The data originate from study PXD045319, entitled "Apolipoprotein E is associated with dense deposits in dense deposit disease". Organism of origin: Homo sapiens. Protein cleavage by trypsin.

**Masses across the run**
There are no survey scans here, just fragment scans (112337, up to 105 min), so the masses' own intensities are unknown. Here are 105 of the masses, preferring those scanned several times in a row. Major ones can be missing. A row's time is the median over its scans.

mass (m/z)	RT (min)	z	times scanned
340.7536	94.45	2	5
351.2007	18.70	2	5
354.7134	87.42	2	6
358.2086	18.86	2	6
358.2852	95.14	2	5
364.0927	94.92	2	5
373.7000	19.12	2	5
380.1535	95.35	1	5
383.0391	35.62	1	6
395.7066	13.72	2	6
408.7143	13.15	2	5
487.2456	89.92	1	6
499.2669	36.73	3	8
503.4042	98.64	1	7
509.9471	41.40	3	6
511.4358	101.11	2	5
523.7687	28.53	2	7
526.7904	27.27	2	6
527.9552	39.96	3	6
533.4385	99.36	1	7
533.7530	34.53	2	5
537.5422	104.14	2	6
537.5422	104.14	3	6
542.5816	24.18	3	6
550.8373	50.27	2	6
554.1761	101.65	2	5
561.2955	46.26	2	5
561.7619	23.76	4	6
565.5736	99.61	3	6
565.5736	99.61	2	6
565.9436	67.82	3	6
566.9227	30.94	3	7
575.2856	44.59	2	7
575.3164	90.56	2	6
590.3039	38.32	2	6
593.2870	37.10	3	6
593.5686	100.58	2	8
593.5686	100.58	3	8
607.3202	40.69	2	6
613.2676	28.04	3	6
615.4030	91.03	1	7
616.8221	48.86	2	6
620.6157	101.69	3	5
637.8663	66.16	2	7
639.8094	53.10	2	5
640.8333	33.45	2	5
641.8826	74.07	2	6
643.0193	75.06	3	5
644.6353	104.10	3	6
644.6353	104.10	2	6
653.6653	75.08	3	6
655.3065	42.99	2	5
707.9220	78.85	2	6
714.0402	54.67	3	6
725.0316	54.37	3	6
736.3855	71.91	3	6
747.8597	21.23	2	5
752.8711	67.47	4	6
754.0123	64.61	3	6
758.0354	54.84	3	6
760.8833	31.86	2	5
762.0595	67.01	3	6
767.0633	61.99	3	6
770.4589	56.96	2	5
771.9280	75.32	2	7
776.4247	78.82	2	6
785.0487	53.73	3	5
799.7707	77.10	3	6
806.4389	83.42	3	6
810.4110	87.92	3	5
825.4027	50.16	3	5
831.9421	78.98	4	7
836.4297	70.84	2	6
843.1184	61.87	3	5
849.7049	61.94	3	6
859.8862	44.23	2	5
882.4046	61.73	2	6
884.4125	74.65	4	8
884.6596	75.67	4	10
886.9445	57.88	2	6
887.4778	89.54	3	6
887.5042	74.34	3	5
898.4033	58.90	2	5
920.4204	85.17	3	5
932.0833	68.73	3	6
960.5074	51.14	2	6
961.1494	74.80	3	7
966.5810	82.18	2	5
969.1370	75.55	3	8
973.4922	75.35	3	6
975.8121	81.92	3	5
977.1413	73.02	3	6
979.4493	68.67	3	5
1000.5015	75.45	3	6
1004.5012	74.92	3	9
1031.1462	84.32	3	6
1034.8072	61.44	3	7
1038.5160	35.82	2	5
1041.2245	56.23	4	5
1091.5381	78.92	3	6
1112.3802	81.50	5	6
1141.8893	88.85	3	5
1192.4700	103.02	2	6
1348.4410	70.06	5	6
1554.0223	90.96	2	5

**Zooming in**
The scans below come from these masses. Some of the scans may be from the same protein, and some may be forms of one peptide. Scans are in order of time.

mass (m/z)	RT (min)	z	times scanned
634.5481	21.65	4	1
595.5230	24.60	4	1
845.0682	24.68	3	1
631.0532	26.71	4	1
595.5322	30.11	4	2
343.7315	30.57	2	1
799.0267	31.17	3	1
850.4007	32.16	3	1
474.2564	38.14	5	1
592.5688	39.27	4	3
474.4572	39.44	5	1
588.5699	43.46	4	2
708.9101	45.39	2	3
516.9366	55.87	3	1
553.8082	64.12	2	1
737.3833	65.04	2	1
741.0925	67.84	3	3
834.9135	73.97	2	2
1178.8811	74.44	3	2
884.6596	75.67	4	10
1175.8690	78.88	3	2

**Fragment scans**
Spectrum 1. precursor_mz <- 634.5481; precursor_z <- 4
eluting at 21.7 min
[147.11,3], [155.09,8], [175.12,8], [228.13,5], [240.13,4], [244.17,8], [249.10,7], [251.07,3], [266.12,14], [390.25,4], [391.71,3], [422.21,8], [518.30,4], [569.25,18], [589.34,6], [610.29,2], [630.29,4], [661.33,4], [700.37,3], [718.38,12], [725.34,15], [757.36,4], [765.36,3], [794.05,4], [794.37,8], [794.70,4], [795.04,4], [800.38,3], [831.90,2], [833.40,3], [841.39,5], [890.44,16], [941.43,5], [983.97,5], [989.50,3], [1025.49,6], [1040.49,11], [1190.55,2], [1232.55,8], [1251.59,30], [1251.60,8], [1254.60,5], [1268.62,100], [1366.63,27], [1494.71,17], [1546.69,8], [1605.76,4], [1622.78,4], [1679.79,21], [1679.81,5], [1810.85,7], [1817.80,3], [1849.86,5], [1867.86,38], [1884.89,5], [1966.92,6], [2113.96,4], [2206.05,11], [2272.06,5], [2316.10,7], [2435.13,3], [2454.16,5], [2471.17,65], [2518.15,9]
Peaks accounted for: no assignments
Top candidate: no confident match

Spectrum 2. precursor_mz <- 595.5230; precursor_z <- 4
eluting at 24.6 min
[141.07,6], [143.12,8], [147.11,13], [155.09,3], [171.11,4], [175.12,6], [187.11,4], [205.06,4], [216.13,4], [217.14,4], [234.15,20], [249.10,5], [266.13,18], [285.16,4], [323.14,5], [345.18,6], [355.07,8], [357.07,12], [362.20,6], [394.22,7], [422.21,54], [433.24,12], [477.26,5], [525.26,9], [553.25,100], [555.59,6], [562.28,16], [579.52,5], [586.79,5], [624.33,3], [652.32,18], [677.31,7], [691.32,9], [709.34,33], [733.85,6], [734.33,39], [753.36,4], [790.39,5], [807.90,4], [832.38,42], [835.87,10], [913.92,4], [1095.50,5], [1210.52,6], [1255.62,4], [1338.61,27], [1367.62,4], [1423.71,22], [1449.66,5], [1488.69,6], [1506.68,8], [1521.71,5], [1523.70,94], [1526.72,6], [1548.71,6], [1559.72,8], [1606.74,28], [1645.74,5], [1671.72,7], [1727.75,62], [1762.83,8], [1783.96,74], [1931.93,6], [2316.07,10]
Peaks accounted for:
ion	m/z
y1	147.11
y2	234.15
y3	362.20
y4	433.24
y5	562.28
y6	677.31
y7	734.33
y15^2	835.87
y16	1727.75
y17^2	913.92
b2	266.13
b3	323.14
b4	422.21
b5	553.25
b6	652.32
b7	709.34
b15	1645.74
y2-H2O	216.13
y3-NH3	345.18
b2-NH3	249.10
a4	394.22
a5	525.26
a6	624.33
int. QK[+27.9949]	285.16
Top candidate: HQGVMVGMGQK[+27.9949]DSYVGDEAQSK (moderate); HQGVMVGMGQKDS[+27.9949]YVGDEAQSK (very low)
Positional isomers that this scan does not fully resolve.

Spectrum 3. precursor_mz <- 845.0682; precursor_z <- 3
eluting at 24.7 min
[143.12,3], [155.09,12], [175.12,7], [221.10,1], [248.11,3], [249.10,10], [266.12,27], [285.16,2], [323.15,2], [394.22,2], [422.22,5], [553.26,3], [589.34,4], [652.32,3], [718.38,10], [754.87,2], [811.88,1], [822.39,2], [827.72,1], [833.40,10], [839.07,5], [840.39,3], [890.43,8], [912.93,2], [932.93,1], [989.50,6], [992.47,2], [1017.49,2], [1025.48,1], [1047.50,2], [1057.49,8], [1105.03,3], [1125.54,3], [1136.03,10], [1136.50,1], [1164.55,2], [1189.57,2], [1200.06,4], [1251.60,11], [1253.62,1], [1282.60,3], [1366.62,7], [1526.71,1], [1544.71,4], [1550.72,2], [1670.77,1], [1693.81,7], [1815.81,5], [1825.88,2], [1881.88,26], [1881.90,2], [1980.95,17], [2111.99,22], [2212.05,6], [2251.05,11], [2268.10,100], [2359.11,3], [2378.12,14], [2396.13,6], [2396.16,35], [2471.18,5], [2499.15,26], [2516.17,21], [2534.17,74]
Peaks accounted for: no assignments
Top candidate: not identified

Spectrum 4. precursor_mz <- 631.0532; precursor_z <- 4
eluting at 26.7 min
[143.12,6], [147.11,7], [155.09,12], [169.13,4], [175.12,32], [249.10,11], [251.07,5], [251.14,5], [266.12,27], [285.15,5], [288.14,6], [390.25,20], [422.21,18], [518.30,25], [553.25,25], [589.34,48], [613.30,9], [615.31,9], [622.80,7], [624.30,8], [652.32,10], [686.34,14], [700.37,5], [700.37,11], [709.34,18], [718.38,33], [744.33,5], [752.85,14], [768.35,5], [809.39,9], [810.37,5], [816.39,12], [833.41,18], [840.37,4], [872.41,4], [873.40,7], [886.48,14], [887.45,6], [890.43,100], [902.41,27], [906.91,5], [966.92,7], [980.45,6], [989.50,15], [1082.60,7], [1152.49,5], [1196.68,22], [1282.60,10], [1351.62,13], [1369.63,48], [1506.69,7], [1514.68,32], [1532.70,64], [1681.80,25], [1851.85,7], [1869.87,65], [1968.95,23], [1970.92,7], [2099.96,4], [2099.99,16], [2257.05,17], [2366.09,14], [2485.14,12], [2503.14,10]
Peaks accounted for:
ion	m/z
y1	175.12
y3	390.25
y4	518.30
y5	589.34
y6	718.38
y7	833.41
y8	890.43
y9	989.50
y15	1681.80
y17	1869.87
y18	1968.95
y19	2099.99
b2	266.12
b4	422.21
b5	553.25
b6	652.32
b7	709.34
b12	1282.60
b13	1369.63
b14	1532.70
b15^2	816.39
b17^2	902.41
y4-NH3^2	251.14
y6-H2O	700.37
y8-NH3	873.40
y17-H2O	1851.85
b2-NH3	249.10
b13-H2O	1351.62
b14-H2O	1514.68
int. QGV	285.15
int. GVM	288.14
Top candidate: HQGVMVGMGQK[+14.0157]DSYVGDEAQSKR (moderate); HQGVMVGMGQKD[+14.0157]SYVGDEAQSKR (very low)
Positional isomers that this scan does not fully resolve.

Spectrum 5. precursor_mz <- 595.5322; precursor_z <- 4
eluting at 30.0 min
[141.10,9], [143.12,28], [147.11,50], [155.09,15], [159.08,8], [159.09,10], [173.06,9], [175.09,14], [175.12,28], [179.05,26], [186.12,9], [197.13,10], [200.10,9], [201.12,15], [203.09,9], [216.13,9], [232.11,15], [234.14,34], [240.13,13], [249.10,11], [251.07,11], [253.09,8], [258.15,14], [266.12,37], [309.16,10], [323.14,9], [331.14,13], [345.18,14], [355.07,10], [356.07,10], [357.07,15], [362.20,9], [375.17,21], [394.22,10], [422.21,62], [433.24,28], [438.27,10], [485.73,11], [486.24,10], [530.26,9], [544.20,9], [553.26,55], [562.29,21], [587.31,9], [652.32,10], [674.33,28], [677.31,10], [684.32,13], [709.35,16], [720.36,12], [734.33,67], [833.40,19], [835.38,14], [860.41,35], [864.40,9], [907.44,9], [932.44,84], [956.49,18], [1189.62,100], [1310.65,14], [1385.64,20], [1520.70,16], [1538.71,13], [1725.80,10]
Peaks accounted for: no assignments
Top candidate: no peptide assigned

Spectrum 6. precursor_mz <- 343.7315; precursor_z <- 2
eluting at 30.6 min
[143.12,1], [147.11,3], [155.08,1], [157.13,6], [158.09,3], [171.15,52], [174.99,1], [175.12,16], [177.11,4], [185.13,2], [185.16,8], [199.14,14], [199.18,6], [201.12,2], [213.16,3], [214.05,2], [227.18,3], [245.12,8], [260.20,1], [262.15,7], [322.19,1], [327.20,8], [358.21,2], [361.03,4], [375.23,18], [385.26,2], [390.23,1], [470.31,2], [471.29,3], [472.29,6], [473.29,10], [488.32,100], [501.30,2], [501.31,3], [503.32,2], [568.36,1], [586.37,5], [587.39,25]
Peaks accounted for:
ion	m/z
y1	147.11
y5	488.32
y6	587.39
b2	199.14
y5-NH3	471.29
a2	171.15
Top candidate: VVGGKVK (low)

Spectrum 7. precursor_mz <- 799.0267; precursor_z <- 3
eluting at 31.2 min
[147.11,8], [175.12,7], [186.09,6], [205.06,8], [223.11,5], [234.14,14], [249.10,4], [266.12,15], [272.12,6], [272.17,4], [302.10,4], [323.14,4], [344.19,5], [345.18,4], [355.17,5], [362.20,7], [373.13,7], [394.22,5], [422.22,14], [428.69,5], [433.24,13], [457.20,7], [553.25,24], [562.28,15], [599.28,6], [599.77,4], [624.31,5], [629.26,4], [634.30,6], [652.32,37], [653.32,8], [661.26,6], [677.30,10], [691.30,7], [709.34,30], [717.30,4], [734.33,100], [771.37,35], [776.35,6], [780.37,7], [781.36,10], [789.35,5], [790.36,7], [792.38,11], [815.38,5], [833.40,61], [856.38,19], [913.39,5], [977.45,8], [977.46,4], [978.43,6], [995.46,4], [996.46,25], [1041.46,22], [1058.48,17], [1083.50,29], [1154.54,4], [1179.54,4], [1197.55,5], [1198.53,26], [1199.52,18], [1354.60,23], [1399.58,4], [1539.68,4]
Peaks accounted for:
ion	m/z
y1	147.11
y2	234.14
y3	362.20
y4	433.24
y5	562.28
y6	677.30
y7	734.33
y8	833.40
y9	996.46
y10	1083.50
y11	1198.53
y11^2	599.77
y12	1354.60
y14	1539.68
b2	266.12
b3	323.14
b4	422.22
b5	553.25
b6	652.32
b7	709.34
b7^2	355.17
b8	856.38
b8^2	428.69
b9	913.39
b9^2	457.20
b10	1041.46
b11	1197.55
b11^2	599.28
b13	1399.58
y3-H2O	344.19
y3-NH3	345.18
y7-NH3	717.30
y8-H2O	815.38
y9-H2O	978.43
b2-NH3	249.10
b6-H2O	634.30
b8-CH4SO	792.38
b10-CH4SO	977.46
b11-H2O	1179.54
b13-H2O^2	691.30
a4	394.22
int. QG	186.09
int. GM[+15.9949]	205.06
int. K[+27.9949]D	272.12
int. GDE	302.10
int. GDEA	373.13
Top candidate: HQGVMVGM[+15.9949]GQK[+27.9949]DSYVGDEAQSK (high)

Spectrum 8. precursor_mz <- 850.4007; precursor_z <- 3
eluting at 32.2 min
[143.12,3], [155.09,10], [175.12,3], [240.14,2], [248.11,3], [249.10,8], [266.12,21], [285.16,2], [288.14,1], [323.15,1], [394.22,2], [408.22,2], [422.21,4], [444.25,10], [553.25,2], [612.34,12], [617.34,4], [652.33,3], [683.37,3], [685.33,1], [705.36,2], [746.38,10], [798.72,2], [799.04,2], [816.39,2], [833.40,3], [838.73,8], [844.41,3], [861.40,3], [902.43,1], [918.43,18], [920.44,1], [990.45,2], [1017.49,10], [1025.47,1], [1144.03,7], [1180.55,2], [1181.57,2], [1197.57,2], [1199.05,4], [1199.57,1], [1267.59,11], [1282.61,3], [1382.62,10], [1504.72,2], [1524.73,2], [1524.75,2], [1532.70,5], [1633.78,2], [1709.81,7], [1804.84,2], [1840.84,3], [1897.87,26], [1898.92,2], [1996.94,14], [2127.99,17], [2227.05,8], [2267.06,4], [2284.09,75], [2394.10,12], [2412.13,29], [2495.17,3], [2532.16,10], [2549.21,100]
Against scan 7, this peptide measures about 154.12 Da heavier. The peaks in common include that scan's b2, b3, b4, b5 and b6.
Peaks accounted for:
ion	m/z
y1	175.12
y7	833.40
y13	1524.73
y15	1709.81
y16	1840.84
y17	1897.87
y18	1996.94
y19	2127.99
y20	2227.05
y21	2284.09
y22	2412.13
b2	266.12
b3	323.15
b4	422.21
b5	553.25
b6	652.33
b10	1025.47
y7-NH3	816.39
y18-NH3^2	990.45
y21-NH3	2267.06
y22-H2O	2394.10
y22-H2O^2	1197.57
b2-H2O	248.11
b2-NH3	249.10
a4	394.22
parent-H2O^3	844.41
int. QGV	285.16
int. GVM	288.14
immonium K(ac)	143.12
Top candidate: HQGVMVGMGQK[+42.0106]DSYVGDEAQSKR (moderate)

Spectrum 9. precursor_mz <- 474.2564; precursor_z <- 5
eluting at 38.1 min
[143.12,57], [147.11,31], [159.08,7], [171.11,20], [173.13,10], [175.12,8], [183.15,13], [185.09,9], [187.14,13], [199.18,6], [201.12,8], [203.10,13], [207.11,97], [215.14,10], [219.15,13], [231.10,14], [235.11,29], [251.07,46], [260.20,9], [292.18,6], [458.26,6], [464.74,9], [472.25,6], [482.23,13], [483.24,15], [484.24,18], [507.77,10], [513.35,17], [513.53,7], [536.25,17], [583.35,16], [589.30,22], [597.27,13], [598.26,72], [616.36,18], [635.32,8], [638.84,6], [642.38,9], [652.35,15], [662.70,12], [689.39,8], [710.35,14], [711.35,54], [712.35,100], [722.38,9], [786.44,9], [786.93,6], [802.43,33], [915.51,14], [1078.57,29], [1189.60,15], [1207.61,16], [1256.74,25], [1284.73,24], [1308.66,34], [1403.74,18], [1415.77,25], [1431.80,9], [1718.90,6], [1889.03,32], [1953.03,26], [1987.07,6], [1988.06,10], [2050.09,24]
Peaks accounted for:
ion	m/z
y1	147.11
y5	536.25
y6	635.32
y18	1953.03
y19	2050.09
b2	171.11
b18	1889.03
y5-CH4SO	472.25
y13-NH3^2	712.35
a2	143.12
Top candidate: AVFPSIVGRPRHQGVMVGM[+15.9949]GQK (high)

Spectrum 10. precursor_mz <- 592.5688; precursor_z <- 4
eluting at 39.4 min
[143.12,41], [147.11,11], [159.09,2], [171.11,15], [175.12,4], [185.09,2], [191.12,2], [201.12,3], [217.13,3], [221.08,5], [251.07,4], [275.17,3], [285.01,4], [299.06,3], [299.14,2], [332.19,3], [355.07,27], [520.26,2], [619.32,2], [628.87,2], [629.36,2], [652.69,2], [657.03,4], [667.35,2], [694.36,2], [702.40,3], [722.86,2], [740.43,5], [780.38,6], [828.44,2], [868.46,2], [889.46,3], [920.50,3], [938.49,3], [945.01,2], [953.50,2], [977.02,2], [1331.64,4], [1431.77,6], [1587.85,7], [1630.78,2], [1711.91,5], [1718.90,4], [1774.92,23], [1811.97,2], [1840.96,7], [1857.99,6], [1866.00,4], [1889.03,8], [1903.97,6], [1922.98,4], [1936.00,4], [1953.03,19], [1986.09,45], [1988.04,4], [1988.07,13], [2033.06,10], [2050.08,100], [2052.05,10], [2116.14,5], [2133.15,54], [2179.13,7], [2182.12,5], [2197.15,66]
Same neutral mass as scan 9, in a different charge state. A modification may sit on another residue here, which would move the fragments between the two sites. Shared peaks include scan 9's b2, y1, y18 and y19.
Peaks accounted for:
ion	m/z
y1	147.11
y2	275.17
y3	332.19
y5	520.26
y6	619.32
y17	1866.00
y18	1953.03
y18^2	977.02
y19	2050.08
y20	2197.15
b2	171.11
y18-CH4SO	1889.03
y18-NH3	1936.00
y18-CH4SO^2	945.01
y19-CH4SO	1986.09
y19-NH3	2033.06
y20-CH4SO	2133.15
y20-H2O	2179.13
a2	143.12
int. PS	185.09
int. SI	201.12
Top candidate: AVFPSIVGRPRHQGVM[+15.9949]VGMGQK (high)

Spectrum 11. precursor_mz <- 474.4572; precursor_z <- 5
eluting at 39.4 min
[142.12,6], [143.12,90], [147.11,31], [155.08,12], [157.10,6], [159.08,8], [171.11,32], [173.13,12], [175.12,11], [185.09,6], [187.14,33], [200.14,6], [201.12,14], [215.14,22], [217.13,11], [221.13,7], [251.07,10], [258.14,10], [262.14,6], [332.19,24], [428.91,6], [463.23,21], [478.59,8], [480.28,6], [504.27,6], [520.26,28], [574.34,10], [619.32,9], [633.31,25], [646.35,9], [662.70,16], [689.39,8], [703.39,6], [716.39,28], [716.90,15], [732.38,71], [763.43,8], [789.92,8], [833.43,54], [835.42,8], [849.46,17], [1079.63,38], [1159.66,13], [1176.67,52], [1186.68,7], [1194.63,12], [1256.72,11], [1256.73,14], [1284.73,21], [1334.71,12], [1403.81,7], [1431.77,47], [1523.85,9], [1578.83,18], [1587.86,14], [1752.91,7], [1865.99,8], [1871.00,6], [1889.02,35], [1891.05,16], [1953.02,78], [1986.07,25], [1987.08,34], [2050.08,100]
Peaks accounted for:
ion	m/z
y1	147.11
y3	332.19
y4	463.23
y5	520.26
y6	619.32
y16	1752.91
y17	1865.99
y18	1953.02
y19	2050.08
b2	171.11
y2-NH3	258.14
y18-CH4SO	1889.02
y19-CH4SO	1986.07
a2	143.12
y19-CH4SO+i	1987.08
Top candidate: AVFPSIVGRPRHQGVM[+15.9949]VGMGQK picked at isotope +1 (moderate); AVFPSIVGRP[+15.9949]RHQGVMVGMGQK picked at isotope +1 (very low)
Positional isomers that this scan does not fully resolve.

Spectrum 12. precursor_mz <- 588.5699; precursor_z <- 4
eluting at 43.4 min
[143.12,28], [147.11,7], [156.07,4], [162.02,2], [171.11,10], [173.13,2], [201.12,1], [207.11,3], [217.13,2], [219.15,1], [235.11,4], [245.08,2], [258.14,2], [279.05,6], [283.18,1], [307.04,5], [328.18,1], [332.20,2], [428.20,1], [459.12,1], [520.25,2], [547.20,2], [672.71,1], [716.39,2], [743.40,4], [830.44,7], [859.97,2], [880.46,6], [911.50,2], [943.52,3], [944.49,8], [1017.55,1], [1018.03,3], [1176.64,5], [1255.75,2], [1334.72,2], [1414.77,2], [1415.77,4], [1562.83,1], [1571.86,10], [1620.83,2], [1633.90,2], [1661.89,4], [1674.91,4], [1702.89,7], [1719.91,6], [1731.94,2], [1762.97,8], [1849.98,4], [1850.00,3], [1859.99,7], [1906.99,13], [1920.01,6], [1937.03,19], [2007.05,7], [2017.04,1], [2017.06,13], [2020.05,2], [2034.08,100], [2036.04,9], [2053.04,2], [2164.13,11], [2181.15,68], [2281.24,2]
Relative to scan 9, this peptide measures about 16.00 Da lighter. Shared peaks include that scan's b2 and y1. Moved by the same mass: that scan's y5 to 520.25, y18 to 1937.03, y19 to 2034.08.
Peaks accounted for:
ion	m/z
y1	147.11
y3	332.20
y5	520.25
y17	1850.00
y18	1937.03
y19	2034.08
y20	2181.15
b2	171.11
y2-NH3	258.14
y15-NH3	1620.83
y18-NH3	1920.01
y19-NH3	2017.06
y20-NH3	2164.13
b14-NH3^2	743.40
a2	143.12
int. SI-CO	173.13
int. SI	201.12
Top candidate: AVFPSIVGRPRHQGVMVGMGQK (high)

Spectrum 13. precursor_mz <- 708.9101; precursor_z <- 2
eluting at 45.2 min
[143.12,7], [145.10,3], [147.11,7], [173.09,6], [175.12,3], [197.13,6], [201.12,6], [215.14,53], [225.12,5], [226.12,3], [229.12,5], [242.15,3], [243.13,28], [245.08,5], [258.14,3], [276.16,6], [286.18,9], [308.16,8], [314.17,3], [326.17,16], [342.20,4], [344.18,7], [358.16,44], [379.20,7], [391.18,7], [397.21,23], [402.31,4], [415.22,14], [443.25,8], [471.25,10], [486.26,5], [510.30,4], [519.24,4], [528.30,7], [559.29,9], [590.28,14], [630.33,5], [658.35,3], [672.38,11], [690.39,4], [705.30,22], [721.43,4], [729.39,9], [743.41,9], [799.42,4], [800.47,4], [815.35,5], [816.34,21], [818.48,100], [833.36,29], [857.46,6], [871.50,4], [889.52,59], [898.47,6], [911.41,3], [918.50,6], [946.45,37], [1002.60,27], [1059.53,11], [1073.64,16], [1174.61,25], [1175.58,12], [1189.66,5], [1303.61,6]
Peaks accounted for:
ion	m/z
y1	147.11
y3	402.31
y6	721.43
y7	818.48
y8	889.52
y9	1002.60
y10	1073.64
b2	243.13
b3	344.18
b4	415.22
b5	528.30
y7-H2O	800.47
y8-H2O	871.50
b2-H2O	225.12
b3-H2O	326.17
b4-H2O	397.21
b5-H2O	510.30
a2	215.14
int. TA-CO	145.10
int. TA	173.09
int. ITA	286.18
int. PSTMK[+14.0157]	559.29
int. PSTMK[+14.0157]I	672.38
Top candidate: EITALAPSTMK[+14.0157]IK (moderate); EITALAPSTMKIK[+14.0157] (very low)
Positional isomers that this scan does not fully resolve.

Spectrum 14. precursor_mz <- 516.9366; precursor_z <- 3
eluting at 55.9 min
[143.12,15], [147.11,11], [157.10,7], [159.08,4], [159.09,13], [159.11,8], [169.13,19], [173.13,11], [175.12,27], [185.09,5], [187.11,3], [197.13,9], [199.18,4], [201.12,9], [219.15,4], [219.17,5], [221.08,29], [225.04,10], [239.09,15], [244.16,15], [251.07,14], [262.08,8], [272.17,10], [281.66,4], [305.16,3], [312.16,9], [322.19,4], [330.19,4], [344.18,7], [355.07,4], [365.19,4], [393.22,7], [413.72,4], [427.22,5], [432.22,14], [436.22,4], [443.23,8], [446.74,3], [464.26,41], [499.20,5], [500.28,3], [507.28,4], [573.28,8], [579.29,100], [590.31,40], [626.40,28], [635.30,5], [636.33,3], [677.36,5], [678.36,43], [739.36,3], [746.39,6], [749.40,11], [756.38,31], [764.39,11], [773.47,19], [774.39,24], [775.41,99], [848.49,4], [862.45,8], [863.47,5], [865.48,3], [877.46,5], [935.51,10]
Peaks accounted for:
ion	m/z
y1	175.12
y2	322.19
y3	393.22
y4	464.26
y5	579.29
y6	678.36
y7	775.41
y8	862.45
b3	443.23
b4	590.31
b5^2	344.18
b6	774.39
b7^2	436.22
y2-NH3	305.16
b4-NH3	573.28
b6-H2O	756.38
b7-H2O^2	427.22
a6	746.39
int. PS-CO	157.10
int. PV-CO	169.13
int. PS	185.09
int. PV	197.13
immonium W	159.09
Top candidate: WK[+14.0157]NFPSPVDAAFR (high)

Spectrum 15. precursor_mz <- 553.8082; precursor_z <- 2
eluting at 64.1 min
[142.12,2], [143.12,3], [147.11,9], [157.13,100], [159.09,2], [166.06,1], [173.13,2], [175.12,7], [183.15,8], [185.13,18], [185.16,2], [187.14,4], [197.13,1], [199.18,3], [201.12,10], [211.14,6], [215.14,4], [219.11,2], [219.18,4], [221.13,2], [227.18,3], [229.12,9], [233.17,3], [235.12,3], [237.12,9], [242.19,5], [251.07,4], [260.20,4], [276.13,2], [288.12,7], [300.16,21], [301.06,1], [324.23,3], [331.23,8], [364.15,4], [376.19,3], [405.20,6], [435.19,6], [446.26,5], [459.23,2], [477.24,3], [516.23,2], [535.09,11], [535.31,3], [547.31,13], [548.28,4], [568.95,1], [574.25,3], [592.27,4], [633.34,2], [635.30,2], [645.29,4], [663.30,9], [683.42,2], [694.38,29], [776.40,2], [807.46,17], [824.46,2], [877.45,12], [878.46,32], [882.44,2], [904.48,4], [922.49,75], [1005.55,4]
Peaks accounted for:
ion	m/z
y1	147.11
y2	260.20
y3	331.23
y4	446.26
y5	547.31
y6	694.38
y7	807.46
y8	922.49
b2	185.13
b3	300.16
y2-H2O	242.19
y8-H2O	904.48
a2	157.13
int. ID-CO	201.12
int. ID	229.12
int. TDA	288.12
int. FTD	364.15
int. DLF	376.19
int. FTDA	435.19
int. DLFT	477.24
Top candidate: AIDLFTDAIK (very high)

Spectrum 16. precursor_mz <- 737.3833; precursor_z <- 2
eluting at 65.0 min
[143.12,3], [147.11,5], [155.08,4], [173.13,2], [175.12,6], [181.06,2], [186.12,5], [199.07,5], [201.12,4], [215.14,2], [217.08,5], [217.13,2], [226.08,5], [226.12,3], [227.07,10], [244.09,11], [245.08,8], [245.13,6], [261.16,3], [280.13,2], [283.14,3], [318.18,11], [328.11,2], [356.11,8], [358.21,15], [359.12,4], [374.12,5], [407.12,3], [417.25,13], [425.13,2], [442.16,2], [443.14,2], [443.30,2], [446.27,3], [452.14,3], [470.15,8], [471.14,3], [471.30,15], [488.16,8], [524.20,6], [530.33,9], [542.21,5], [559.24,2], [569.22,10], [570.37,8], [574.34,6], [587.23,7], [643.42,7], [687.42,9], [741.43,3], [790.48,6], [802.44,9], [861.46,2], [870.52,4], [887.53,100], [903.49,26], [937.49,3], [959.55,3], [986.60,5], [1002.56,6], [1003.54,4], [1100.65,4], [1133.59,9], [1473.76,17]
Peaks accounted for:
ion	m/z
y1	147.11
y2	261.16
y3	318.18
y4	417.25
y5	530.33
y6	643.42
y7	790.48
y8	887.53
y9	986.60
y10	1100.65
b2	245.08
b3	374.12
b4	488.16
b5	587.23
y8-NH3	870.52
b2-H2O	227.07
b3-H2O	356.11
b4-H2O	470.15
b4-NH3	471.14
b5-H2O	569.22
a2	217.08
a5	559.24
parent	1473.76
int. PF-CO	217.13
int. EN-H2O	226.08
int. EN	244.09
int. PF	245.13
int. PFL	358.21
int. DEN	359.12
int. PFLL	471.30
int. PFLLV	570.37
Top candidate: EDENVPFLLVGNK (very high)

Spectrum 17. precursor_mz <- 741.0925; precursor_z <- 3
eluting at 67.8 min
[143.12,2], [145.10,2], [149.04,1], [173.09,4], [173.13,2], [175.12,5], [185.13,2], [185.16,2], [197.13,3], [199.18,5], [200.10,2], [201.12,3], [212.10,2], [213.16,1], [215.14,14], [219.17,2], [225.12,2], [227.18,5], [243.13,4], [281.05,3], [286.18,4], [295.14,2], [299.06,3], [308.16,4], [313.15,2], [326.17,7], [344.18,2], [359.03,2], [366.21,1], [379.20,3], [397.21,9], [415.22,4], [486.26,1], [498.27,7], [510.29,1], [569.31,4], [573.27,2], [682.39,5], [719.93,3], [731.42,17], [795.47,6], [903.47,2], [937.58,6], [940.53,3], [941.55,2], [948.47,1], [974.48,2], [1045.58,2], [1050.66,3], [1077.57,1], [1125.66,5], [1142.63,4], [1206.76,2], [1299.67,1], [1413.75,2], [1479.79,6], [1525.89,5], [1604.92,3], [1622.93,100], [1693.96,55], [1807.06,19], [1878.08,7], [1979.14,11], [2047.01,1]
Peaks accounted for:
ion	m/z
y1	175.12
y4	498.27
y5	569.31
y6	682.39
y7	795.47
y10	1206.76
y12^2	719.93
y13	1525.89
y14	1622.93
y15	1693.96
y16	1807.06
y17	1878.08
y18	1979.14
b2	243.13
b3	344.18
b4	415.22
y14-H2O	1604.92
b2-H2O	225.12
b3-H2O	326.17
b4-H2O	397.21
b5-H2O	510.29
a2	215.14
int. TA-CO	145.10
int. TA	173.09
int. AL	185.13
int. II-CO	199.18
int. II	227.18
int. ITA	286.18
immonium K(ac)	143.12
Top candidate: EITALAPSTMKIK[+42.0106]IIAPPER (low); EITALAPSTMK[+42.0106]IKIIAPPER (very low)
Positional isomers that this scan does not fully resolve.

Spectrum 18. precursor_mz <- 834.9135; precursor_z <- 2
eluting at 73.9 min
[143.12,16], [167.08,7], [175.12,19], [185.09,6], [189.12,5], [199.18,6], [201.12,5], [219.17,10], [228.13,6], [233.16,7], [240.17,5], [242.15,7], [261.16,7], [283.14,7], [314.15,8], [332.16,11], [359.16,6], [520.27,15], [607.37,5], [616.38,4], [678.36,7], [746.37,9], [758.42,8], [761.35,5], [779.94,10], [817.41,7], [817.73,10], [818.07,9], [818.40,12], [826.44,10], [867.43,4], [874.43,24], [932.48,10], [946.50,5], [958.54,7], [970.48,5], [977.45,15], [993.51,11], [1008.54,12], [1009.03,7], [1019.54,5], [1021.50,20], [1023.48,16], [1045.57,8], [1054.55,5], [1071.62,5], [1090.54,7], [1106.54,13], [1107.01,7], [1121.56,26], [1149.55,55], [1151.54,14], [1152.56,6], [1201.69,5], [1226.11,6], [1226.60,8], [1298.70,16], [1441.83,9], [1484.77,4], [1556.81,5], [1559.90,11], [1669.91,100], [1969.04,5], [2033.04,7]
Peaks accounted for:
ion	m/z
y2	189.12
y5	520.27
b7	874.43
b8	1021.50
b9	1149.55
a9	1121.56
Top candidate: FRC[+57.0215]PEALFQPSFLG (low); FRC[+57.0215]PEAIFQPSFLG (low)
These differ only by I and L, which have the same mass.

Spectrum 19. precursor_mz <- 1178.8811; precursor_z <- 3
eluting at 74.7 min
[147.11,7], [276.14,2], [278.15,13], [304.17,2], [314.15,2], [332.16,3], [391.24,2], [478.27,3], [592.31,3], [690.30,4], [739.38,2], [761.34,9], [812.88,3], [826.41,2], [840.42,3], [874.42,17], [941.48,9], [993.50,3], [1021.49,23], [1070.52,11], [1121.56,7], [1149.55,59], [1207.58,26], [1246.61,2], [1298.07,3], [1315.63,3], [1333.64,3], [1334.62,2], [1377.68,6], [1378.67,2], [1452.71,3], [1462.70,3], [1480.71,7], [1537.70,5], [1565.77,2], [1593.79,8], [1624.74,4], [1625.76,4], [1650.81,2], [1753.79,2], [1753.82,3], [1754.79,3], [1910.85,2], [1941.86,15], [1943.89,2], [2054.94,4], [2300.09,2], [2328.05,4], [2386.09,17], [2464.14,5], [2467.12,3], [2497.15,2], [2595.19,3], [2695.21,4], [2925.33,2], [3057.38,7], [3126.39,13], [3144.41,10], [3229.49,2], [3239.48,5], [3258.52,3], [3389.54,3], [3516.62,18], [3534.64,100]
Peaks accounted for:
ion	m/z
y1	147.11
y2	278.15
y3	391.24
y4	478.27
y5	592.31
y6	739.38
y7	840.42
y8	941.48
y9	1070.52
y10	1207.58
y12	1377.68
y13	1537.70
y14	1624.74
y14^2	812.88
y15	1753.79
y17	1941.86
y18	2054.94
y21	2386.09
b2	304.17
b5	690.30
b6	761.34
b7	874.42
b8	1021.49
b9	1149.55
b10	1246.61
b11	1333.64
b12	1480.71
b13	1593.79
b14	1650.81
b20	2328.05
b23	2695.21
b26	3057.38
b27	3144.41
y22-NH3	2497.15
y24-H2O^2	1378.67
b11-H2O	1315.63
b12-H2O	1462.70
b25-H2O	2925.33
b27-H2O	3126.39
b28-H2O	3239.48
a8	993.50
a9	1121.56
a12	1452.71
parent	3534.64
int. FQ	276.14
int. PSF-H2O	314.15
int. PSF	332.16
y14+i	1625.76
y15+i	1754.79
Top candidate: FRC[+57.0215]PEALFQPSFLGMESC[+57.0215]GIHETTFNSIMK (very high)

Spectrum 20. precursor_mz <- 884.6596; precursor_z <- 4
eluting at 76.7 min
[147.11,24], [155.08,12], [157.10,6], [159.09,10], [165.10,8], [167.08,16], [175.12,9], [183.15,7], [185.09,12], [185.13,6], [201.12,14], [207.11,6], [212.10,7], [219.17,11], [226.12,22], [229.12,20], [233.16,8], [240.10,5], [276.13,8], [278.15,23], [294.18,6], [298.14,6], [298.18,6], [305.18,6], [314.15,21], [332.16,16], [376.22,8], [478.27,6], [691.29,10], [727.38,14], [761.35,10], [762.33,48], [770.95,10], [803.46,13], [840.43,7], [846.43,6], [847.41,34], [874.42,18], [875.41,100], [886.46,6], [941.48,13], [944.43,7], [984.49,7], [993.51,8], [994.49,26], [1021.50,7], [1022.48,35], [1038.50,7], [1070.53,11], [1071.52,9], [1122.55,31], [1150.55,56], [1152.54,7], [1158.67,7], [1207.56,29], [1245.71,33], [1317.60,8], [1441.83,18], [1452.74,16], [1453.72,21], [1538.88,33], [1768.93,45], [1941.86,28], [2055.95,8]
Peaks accounted for: no assignments
Top candidate: no peptide assigned

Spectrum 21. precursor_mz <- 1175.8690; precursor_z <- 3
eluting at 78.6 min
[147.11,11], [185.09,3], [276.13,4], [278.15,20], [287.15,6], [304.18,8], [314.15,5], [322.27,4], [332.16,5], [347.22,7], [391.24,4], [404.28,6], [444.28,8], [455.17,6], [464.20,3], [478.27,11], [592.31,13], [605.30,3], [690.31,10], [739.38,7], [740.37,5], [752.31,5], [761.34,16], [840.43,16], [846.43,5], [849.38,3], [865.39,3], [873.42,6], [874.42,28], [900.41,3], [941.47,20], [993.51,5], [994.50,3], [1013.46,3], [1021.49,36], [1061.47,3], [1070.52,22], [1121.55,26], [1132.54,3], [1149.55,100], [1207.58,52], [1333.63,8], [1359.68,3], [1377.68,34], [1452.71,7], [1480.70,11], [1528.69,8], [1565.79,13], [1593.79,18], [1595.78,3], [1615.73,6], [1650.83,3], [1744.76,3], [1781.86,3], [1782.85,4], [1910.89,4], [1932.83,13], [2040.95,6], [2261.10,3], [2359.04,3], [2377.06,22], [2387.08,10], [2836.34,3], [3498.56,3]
Against scan 19, this peptide measures about 9.04 Da lighter. Recurring here: scan 19's y4, y5, y6, y7, y8, y9, y10 and y12. Shifted by that mass: scan 19's y13 to 1528.69, y14 to 1615.73, y15 to 1744.76, y17 to 1932.83, y21 to 2377.06.
Peaks accounted for:
ion	m/z
y1	147.11
y2	278.15
y3	391.24
y4	478.27
y5	592.31
y6	739.38
y7	840.43
y8	941.47
y9	1070.52
y10	1207.58
y12	1377.68
y13	1528.69
y14	1615.73
y15	1744.76
y17	1932.83
y21	2377.06
b2	304.18
b3	464.20
b5	690.31
b6	761.34
b7	874.42
b8	1021.49
b9	1149.55
b11	1333.63
b12	1480.70
b13	1593.79
b14	1650.83
b15	1781.86
b16	1910.89
y12-H2O	1359.68
y21-H2O	2359.04
b2-NH3	287.15
b9-NH3	1132.54
a7	846.43
a9	1121.55
a12	1452.71
a13	1565.79
int. PS	185.09
int. FQ	276.13
int. PSF-H2O	314.15
int. PSF	332.16
Top candidate: FRC[+57.0215]PEALFQPSFLGMESC[+47.9847]GIHETTFNSIMK (high)

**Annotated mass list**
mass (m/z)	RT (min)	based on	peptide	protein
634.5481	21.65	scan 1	no label	-
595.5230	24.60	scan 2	HQGVMVGMGQK[+27.9949]DSYVGDEAQSK (site uncertain)	ACTG1 (or a close relative)
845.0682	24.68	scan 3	no label	-
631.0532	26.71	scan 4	HQGVMVGMGQK[+14.0157]DSYVGDEAQSKR (site uncertain)	ACTG1 (or a close relative)
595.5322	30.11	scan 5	no label	-
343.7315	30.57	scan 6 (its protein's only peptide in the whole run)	VVGGKVK (uncertain)	CREBL2, if the peptide is right (rests on one peptide)
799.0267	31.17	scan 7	HQGVMVGM[+15.9949]GQK[+27.9949]DSYVGDEAQSK	ACTG1 (or a close relative)
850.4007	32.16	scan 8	HQGVMVGMGQK[+42.0106]DSYVGDEAQSKR (uncertain)	ACTG1 (or a close relative), if the peptide is right
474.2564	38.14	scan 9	AVFPSIVGRPRHQGVMVGM[+15.9949]GQK	ACTG1 (or a close relative)
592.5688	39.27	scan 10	AVFPSIVGRPRHQGVM[+15.9949]VGMGQK	ACTG1 (or a close relative)
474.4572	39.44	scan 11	AVFPSIVGRPRHQGVM[+15.9949]VGMGQK picked at isotope +1 (site uncertain)	ACTG1 (or a close relative)
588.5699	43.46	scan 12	AVFPSIVGRPRHQGVMVGMGQK	ACTG1 (or a close relative)
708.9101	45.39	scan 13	EITALAPSTMK[+14.0157]IK (site uncertain)	ACTG1 (or a close relative)
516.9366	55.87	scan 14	WK[+14.0157]NFPSPVDAAFR	HPX
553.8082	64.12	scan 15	AIDLFTDAIK	ST13 (or a close relative)
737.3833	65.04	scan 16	EDENVPFLLVGNK	RALA
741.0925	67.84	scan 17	EITALAPSTMKIK[+42.0106]IIAPPER (site uncertain)	ACTG1 (or a close relative)
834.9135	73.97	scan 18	FRC[+57.0215]PEALFQPSFLG (I or L uncertain)	ACTG1 (or a close relative)
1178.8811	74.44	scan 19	FRC[+57.0215]PEALFQPSFLGMESC[+57.0215]GIHETTFNSIMK	ACTG1 (or a close relative)
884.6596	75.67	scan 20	no label	-
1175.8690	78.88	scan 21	FRC[+57.0215]PEALFQPSFLGMESC[+47.9847]GIHETTFNSIMK	ACTG1 (or a close relative)

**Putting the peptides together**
- Scans 2, 4, 7, 9, 10, 11, 12, 13, 17, 18, 19 and 21: 7 peptides of Actin, cytoplasmic 2 (ACTG1, P63261). These scans cover residues 29-62, 255-284 and 316-335 of its 375 residues. Each could also come from a close relative. Scan 8 may belong here too.